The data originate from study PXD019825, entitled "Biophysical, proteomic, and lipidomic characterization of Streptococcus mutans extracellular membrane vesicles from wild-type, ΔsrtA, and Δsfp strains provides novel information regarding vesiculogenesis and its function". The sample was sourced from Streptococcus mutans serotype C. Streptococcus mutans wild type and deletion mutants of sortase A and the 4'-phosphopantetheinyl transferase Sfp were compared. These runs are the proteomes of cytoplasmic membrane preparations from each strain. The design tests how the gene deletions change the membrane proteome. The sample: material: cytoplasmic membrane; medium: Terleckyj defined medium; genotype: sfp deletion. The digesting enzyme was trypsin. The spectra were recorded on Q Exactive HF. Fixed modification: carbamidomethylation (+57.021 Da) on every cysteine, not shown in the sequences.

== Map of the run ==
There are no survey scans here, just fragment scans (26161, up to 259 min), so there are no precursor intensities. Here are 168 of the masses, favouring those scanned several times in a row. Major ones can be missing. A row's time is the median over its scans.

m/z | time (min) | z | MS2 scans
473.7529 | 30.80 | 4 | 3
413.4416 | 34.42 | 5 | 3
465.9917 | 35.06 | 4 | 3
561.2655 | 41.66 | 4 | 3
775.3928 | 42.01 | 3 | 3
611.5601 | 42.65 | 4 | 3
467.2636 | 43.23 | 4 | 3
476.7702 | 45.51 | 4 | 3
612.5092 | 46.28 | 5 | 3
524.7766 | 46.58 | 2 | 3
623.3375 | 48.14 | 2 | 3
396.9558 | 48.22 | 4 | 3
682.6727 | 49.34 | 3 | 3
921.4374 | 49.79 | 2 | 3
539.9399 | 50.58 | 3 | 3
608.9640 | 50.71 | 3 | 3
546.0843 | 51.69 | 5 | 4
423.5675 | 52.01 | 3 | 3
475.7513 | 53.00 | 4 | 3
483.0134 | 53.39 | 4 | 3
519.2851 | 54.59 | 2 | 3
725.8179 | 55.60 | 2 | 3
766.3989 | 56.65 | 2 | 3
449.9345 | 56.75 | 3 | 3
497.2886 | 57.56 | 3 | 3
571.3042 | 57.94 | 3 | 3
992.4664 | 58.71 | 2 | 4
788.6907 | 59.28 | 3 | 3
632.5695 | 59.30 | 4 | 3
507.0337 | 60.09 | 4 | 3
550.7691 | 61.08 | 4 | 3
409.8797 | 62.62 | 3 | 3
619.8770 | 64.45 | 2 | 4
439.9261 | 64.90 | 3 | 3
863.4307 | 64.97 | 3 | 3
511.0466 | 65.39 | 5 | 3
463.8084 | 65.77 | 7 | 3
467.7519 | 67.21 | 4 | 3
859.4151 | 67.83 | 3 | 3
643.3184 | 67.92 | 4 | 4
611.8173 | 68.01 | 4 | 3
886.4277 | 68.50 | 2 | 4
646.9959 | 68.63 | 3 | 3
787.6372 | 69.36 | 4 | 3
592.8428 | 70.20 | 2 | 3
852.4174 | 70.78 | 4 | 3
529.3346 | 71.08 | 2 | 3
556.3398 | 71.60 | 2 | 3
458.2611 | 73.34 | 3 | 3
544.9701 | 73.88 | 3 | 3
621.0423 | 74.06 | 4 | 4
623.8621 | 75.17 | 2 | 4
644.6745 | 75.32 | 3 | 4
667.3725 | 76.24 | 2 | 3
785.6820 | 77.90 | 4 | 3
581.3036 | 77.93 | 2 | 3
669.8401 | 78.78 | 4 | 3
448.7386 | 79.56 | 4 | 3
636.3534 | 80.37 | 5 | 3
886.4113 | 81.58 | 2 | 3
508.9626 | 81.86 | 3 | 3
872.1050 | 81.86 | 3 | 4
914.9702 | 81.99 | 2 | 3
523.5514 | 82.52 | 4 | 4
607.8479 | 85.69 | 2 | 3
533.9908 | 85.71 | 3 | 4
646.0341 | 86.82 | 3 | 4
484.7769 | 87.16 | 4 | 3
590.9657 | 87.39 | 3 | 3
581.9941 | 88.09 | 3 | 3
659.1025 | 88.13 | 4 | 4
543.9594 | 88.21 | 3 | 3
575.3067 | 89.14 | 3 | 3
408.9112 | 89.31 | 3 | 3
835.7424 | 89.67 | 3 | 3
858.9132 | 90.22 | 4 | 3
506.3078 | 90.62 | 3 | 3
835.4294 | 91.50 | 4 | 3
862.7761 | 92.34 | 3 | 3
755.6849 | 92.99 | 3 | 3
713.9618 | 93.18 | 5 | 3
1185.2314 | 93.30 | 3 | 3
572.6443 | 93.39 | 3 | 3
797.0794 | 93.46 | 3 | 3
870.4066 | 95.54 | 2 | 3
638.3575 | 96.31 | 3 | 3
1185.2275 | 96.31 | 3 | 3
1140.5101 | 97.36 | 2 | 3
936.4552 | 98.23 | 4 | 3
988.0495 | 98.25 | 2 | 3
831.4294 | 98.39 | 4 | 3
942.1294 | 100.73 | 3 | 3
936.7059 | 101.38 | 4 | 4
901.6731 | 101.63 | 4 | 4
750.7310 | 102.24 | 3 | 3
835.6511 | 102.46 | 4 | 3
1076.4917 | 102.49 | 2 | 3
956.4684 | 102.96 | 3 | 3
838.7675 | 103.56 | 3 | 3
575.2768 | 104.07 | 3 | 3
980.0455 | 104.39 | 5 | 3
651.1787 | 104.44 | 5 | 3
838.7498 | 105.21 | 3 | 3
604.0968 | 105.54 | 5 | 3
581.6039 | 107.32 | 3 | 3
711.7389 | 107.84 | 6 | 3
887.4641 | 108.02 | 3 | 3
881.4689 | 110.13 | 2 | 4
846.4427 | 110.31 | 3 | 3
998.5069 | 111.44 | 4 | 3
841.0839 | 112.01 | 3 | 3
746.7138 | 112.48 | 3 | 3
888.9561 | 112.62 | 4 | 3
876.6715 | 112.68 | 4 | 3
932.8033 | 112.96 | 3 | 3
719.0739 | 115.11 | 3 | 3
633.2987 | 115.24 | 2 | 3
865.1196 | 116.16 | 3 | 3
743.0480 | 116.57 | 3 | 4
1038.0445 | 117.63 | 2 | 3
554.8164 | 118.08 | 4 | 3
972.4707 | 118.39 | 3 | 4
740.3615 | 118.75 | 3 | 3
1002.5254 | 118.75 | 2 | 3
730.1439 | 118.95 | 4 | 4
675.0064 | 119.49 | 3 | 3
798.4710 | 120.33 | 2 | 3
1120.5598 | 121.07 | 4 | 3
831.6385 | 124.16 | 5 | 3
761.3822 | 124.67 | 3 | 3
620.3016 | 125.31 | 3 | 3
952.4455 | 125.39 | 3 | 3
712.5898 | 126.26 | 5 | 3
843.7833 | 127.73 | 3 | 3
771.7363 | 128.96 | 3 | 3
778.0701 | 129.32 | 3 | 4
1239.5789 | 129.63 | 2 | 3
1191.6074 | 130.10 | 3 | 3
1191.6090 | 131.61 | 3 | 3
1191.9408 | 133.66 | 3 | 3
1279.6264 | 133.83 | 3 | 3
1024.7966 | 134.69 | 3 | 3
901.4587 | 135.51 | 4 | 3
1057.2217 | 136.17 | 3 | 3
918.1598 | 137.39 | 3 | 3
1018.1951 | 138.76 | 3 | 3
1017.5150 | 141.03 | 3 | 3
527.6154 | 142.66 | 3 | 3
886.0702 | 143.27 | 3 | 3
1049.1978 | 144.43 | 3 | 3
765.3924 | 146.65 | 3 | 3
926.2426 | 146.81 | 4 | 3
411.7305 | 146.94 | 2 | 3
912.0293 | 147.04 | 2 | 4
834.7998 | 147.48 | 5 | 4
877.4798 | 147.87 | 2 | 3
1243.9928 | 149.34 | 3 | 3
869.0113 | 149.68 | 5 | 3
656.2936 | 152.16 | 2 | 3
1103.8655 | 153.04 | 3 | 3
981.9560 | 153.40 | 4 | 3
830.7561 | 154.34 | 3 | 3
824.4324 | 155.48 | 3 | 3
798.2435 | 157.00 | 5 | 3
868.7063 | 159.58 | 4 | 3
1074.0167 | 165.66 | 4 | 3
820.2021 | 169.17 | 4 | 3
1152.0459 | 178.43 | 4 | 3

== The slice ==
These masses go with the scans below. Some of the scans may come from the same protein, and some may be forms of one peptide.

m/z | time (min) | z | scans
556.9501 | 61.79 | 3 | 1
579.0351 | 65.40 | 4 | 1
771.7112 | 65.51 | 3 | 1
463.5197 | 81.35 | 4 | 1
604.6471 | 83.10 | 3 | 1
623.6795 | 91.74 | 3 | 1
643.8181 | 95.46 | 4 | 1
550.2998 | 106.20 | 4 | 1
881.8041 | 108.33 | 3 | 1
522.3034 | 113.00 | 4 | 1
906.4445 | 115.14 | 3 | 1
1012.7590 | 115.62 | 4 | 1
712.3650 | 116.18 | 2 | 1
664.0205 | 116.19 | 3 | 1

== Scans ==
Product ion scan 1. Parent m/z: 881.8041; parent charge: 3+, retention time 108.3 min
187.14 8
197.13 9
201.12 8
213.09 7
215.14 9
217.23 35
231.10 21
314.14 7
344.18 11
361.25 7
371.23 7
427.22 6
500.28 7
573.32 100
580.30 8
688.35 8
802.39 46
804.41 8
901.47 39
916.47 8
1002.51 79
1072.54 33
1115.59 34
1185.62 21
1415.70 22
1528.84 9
Proposed peptide: LGVTELSDKEITELITVNDPDTLK (99%)
Protein: CitMHS family transporter (IGS65_003165, A0AAX1K4B4)
Peak identities: 187.14: int IT-CO, 197.13: int IT-H2O, 201.12: int VT, 213.09: int DP, 215.14: int IT, 231.10: int TE, 314.14: int PDT, 344.18: int TEL, 361.25: y3, 371.23: b4, 427.22: int PDTL, 500.28: b5, 573.32: y5, 688.35: y6, 802.39: y7, 901.47: y8, 1002.51: y9, 1072.54: b10, 1115.59: y10, 1185.62: b11, 1415.70: b13, 1528.84: b14

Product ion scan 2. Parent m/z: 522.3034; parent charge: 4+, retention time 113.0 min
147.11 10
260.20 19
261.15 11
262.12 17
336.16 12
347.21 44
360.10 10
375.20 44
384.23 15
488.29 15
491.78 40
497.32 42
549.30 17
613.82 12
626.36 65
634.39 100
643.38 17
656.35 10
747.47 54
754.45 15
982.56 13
Proposed peptide: RNLIEKIDDEIIGGFIIK (99%)
Protein: ATP synthase subunit delta (atpH, P95786)
Peak identities: 147.11: y1, 260.20: y2, 262.12: int GGF, 360.10: int DDE, 375.20: int IGGF, 384.23: b3, 491.78: b8^2+, 497.32: b4, 549.30: b9^2+, 613.82: b10^2+, 626.36: b5, 634.39: y6, 747.47: y7, 754.45: b6, 982.56: b8

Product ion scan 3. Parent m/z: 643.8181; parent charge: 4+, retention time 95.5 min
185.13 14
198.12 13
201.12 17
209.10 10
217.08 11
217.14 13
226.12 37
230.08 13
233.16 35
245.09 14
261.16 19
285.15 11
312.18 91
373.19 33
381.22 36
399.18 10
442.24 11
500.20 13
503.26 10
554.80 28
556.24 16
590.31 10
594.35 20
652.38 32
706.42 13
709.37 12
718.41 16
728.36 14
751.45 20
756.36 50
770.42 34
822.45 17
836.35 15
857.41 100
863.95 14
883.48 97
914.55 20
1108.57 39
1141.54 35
Proposed peptide: not identified

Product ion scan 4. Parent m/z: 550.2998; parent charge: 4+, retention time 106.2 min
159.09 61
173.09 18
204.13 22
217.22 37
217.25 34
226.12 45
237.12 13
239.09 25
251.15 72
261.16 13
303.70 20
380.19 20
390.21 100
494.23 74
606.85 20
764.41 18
Proposed peptide: LHENPQVDKFLINFLWGK (90%)
Protein: Alpha/beta hydrolase (IGS65_002895, A0AAX1K3T3)
Peak identities: 159.09: immonium W, 204.13: y2, 226.12: int PQ, 251.15: b2, 261.16: int FL, 380.19: b3, 390.21: y3, 494.23: b4, 764.41: y6

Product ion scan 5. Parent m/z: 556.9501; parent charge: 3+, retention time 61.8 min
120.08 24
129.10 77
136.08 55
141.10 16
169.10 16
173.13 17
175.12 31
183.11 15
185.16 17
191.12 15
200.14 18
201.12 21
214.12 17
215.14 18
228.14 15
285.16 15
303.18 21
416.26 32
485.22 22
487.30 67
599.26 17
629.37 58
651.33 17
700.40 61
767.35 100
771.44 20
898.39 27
Proposed peptide: THLCSPAMAAAAAIAGR (99%)
Protein: 3-isopropylmalate dehydratase large subunit (leuC, Q8DTG4)
Peak identities: 141.10: int PA-CO, 169.10: int PA, 175.12: y1, 214.12: int AAA, 285.16: int AAAA, 303.18: y3, 416.26: y4, 485.22: b9^2+, 487.30: y5, 599.26: b5, 629.37: y7, 700.40: y8, 767.35: b7, 771.44: y9, 898.39: b8

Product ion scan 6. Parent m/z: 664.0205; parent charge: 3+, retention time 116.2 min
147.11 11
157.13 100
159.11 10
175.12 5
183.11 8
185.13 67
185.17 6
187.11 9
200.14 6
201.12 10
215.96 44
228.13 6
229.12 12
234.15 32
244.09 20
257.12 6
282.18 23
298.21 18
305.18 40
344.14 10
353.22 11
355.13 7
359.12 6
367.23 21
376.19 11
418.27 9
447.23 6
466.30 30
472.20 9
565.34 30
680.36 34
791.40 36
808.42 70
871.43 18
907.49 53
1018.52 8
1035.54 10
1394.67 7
Proposed peptide: AILSVLDDQQVQDFLASK (99%)
Protein: ATP synthase subunit delta (atpH, P95786)
Peak identities: 147.11: y1, 157.13: a2, 159.11: int SV-CO, 185.13: b2, 187.11: int SV, 200.14: int QV-CO, 201.12: y4-NH3^2+, 228.13: int QV, 229.12: int LD, 234.15: y2, 244.09: int DQ, 257.12: int QQ, 298.21: b3, 305.18: y3, 344.14: int LDD, 359.12: int DDQ, 367.23: b4-H2O, 418.27: y4, 447.23: int DFLA, 466.30: b5-H2O, 472.20: int LDDQ, 565.34: y5, 680.36: y6, 791.40: y7-NH3, 808.42: y7, 907.49: y8, 1018.52: y9-NH3, 1035.54: y9

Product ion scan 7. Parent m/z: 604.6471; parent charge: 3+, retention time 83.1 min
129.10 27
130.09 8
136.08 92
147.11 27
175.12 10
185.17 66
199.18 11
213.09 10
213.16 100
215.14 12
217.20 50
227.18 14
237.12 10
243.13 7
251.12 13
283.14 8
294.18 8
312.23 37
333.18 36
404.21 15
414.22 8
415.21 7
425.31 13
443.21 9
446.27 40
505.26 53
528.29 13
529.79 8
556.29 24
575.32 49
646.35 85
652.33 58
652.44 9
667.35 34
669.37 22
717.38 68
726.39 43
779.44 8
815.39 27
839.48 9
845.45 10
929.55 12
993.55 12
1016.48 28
Proposed peptide: AAYHLLGLGTYFTAGEK (99%)
Protein: Ribosome-binding ATPase YchF (ychF, A0AAX1K1Y5)
Peak identities: 129.10: y1-H2O, 130.09: y1-NH3, 136.08: immonium Y, 147.11: y1, 333.18: y3, 404.21: y4, 415.21: a4, 443.21: b4, 505.26: y5, 528.29: a5, 556.29: b5, 652.33: y6, 669.37: b6, 726.39: b7, 815.39: y7, 839.48: b8
Probable co-eluting peptide: VLVILEEGNQAAELSAR, charge 3, m/z 604.67; its peaks: 175.12: y1, 213.16: b2, 312.23: b3, 425.31: b4, 446.27: y4, 575.32: y5, 646.35: y6, 717.38: y7, 845.45: y8

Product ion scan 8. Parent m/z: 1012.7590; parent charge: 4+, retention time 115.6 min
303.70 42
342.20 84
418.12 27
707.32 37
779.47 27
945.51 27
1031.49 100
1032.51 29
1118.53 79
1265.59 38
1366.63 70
Proposed peptide: DLLLQTLPGYLSGKIEPQAQDDSQATFSPNISSQEEK (60%)
Protein: Methionyl-tRNA formyltransferase (fmt, Q8DVK4), if the peptide is right
Peak identities: 342.20: b3, 707.32: y6, 779.47: b7-H2O, 1031.49: y9, 1118.53: y10, 1265.59: y11, 1366.63: y12

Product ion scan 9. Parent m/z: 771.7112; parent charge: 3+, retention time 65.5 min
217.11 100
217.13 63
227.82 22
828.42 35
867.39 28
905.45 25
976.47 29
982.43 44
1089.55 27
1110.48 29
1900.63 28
Proposed peptide: LREEGKDYIVQDGDIMEFR (60%)
Protein: Ribosome-binding ATPase YchF (ychF, A0AAX1K1Y5), if the peptide is right
Peak identities: 828.42: b7, 867.39: y7, 982.43: y8, 1110.48: y9

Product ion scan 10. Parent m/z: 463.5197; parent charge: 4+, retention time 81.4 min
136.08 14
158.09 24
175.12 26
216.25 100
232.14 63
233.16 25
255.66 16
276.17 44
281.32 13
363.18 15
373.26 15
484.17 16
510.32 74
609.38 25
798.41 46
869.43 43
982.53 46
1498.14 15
Proposed peptide: FLANIREVDAIVHVVR (90%)
Protein: Ribosome-binding ATPase YchF (ychF, A0AAX1K1Y5)
Peak identities: 158.09: y1-NH3, 175.12: y1, 233.16: a2, 255.66: y4^2+, 373.26: y3, 510.32: y4, 609.38: y5

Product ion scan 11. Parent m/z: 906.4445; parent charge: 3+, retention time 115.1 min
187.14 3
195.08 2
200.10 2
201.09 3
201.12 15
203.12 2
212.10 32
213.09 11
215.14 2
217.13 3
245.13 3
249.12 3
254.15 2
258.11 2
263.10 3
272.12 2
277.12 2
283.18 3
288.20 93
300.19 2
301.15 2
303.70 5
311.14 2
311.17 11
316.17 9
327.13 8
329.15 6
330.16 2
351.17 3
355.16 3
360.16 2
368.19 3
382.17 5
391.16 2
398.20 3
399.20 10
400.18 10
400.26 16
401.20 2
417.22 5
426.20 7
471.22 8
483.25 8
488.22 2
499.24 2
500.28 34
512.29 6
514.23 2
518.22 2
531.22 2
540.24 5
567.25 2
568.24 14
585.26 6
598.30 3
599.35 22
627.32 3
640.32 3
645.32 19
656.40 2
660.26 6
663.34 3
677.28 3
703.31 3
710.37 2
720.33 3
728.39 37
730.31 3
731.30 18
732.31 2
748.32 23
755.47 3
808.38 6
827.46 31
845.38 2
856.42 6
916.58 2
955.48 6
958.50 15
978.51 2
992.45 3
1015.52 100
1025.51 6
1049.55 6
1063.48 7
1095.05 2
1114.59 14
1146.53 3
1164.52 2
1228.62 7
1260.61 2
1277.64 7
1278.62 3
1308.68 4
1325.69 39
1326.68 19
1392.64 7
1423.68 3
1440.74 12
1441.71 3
Proposed peptide: AGAEAANYPFATIDPNVGMVEVPDIR (99%)
Protein: a variant or close relative of Ribosome-binding ATPase YchF (ychF, A0AAX1K1Y5)
Peak identities: 187.14: int TI-CO, 200.10: b3, 201.09: int AE, 212.10: int PN, 213.09: int DP, 215.14: int TI, 217.13: int PF-CO, 245.13: int PF, 272.12: int AEA, 288.20: y2, 311.14: b4-H2O, 311.17: int PNV, 316.17: int PFA, 327.13: int DPN, 329.15: b4, 330.16: int TID, 360.16: int MVE, 368.19: int PNVG, 382.17: b5-H2O, 400.18: b5, 401.20: int ATID, 426.20: int DPNV, 471.22: b6, 483.25: y4-NH3, 500.28: y4, 567.25: b7-H2O, 568.24: b7-NH3, 585.26: b7, 598.30: int PNVGMV, 599.35: y5, 645.32: int PFATID, 663.34: y12^2+, 710.37: y6-H2O, 720.33: a8, 728.39: y6, 730.31: b8-H2O, 731.30: b8-NH3, 748.32: b8, 827.46: y7, 845.38: b9, 958.50: y8, 992.45: b10, 1015.52: y9, 1063.48: b11, 1114.59: y10, 1146.53: b12-H2O, 1164.52: b12, 1228.62: y11, 1260.61: b13-NH3, 1277.64: b13, 1308.68: y12-NH3, 1325.69: y12, 1392.64: b14, 1423.68: y13-NH3, 1440.74: y13

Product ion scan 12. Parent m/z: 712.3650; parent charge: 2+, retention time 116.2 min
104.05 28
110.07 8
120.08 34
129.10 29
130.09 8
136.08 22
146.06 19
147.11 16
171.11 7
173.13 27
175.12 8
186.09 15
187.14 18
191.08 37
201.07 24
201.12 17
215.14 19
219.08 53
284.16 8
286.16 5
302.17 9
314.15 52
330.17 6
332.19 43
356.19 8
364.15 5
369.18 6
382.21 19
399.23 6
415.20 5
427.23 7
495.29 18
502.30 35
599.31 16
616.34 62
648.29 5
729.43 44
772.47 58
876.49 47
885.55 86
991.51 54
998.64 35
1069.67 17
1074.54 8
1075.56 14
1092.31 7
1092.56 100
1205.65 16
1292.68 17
Proposed peptide: MSITDFLNGLGQK (99%)
Protein: Methionyl-tRNA formyltransferase (fmt, Q8DVK4)
Peak identities: 104.05: immonium M, 120.08: immonium F, 129.10: y1-H2O, 130.09: y1-NH3, 147.11: y1, 173.13: int SI-CO, 186.09: int GQ, 187.14: int IT-CO, 191.08: a2, 201.07: b2-H2O, 201.12: int SI, 215.14: int IT, 219.08: b2, 284.16: int SIT-H2O, 302.17: int SIT, 314.15: b3-H2O, 330.17: int ITD, 332.19: y3, 364.15: int TDF, 415.20: b4-H2O, 502.30: y5, 599.31: y6-NH3, 616.34: y6, 729.43: y7, 876.49: y8, 991.51: y9, 1074.54: b10-H2O, 1092.56: y10, 1205.65: y11, 1292.68: y12
Probable co-eluting peptide: LGANAILGVSIAVAR, charge 2, m/z 712.93; its peaks: 171.11: b2, 175.12: y1, 356.19: b4, 772.47: y8, 885.55: y9, 1069.67: y11

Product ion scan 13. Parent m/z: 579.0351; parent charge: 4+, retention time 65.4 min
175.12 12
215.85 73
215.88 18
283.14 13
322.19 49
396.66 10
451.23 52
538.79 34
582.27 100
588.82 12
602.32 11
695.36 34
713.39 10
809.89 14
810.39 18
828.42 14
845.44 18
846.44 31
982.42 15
Proposed peptide: LREEGKDYIVQDGDIMEFR (99%)
Protein: Ribosome-binding ATPase YchF (ychF, A0AAX1K1Y5)
Peak identities: 175.12: y1, 322.19: y2, 451.23: y3, 582.27: y4, 602.32: b10^2+, 695.36: y5, 713.39: b6, 809.89: b14^2+, 810.39: y6, 828.42: b7, 982.42: y8

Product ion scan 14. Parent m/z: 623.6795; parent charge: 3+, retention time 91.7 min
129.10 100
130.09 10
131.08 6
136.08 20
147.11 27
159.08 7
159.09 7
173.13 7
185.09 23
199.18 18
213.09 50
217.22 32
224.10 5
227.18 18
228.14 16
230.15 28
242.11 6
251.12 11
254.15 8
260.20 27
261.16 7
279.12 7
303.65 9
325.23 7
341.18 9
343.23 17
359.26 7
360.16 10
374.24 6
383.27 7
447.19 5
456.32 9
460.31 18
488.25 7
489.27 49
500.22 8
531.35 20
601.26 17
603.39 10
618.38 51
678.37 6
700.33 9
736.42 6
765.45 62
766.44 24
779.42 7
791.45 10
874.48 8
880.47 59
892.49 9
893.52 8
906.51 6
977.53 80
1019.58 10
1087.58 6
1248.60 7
Proposed peptide: TKLIFMGTPDFSATVLK (99%)
Protein: Methionyl-tRNA formyltransferase (fmt, Q8DVK4)
Peak identities: 129.10: y1-H2O, 130.09: y1-NH3, 131.08: int GT-CO, 147.11: y1, 159.08: int GT, 185.09: int PD-CO, 199.18: int LI-CO, 213.09: int PD, 227.18: int LI, 230.15: b2, 251.12: int FM-CO, 260.20: y2, 261.16: int IF, 279.12: int FM, 325.23: b3-H2O, 343.23: b3, 359.26: y3, 360.16: int PDF, 374.24: int LIF, 447.19: int PDFS, 456.32: b4, 460.31: y4, 489.27: y9^2+, 531.35: y5, 603.39: b5, 618.38: y6, 765.45: y7, 791.45: b7, 874.48: b8-H2O, 880.47: y8, 892.49: b8, 977.53: y9

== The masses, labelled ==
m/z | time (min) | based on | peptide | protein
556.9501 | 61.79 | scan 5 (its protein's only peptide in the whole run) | THLCSPAMAAAAAIAGR | leuC (rests on one peptide)
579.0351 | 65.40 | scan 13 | LREEGKDYIVQDGDIMEFR | ychF
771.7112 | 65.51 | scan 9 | LREEGKDYIVQDGDIMEFR (uncertain) | ychF, if the peptide is right
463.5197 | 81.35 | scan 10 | FLANIREVDAIVHVVR | ychF
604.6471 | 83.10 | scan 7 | AAYHLLGLGTYFTAGEK | ychF
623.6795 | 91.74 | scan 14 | TKLIFMGTPDFSATVLK | fmt
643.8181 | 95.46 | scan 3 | unlabelled | -
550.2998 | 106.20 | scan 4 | LHENPQVDKFLINFLWGK | Alpha/beta hydrolase (A0AAX1K3T3)
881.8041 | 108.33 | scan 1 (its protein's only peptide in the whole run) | LGVTELSDKEITELITVNDPDTLK | CitMHS family transporter (A0AAX1K4B4) (rests on one peptide)
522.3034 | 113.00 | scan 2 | RNLIEKIDDEIIGGFIIK | atpH
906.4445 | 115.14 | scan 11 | AGAEAANYPFATIDPNVGMVEVPDIR | a variant or close relative of ychF
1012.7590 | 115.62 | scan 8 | DLLLQTLPGYLSGKIEPQAQDDSQATFSPNISSQEEK (uncertain) | fmt, if the peptide is right
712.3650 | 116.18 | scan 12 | MSITDFLNGLGQK | fmt
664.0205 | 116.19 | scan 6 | AILSVLDDQQVQDFLASK | atpH

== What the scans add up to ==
- Scans 2 and 6: 2 peptides of ATP synthase subunit delta (atpH, P95786). These scans cover residues 35-52 and 139-156 of its 178 residues.
- Scans 7, 10, 11 and 13: 4 peptides of Ribosome-binding ATPase YchF (ychF, A0AAX1K1Y5) or of its close relatives. Scan 9 may belong here too.
- Scans 12 and 14: 2 peptides of Methionyl-tRNA formyltransferase (fmt, Q8DVK4). These scans cover residues 2-18 and 290-302 of its 311 residues. Scan 8 may belong here too.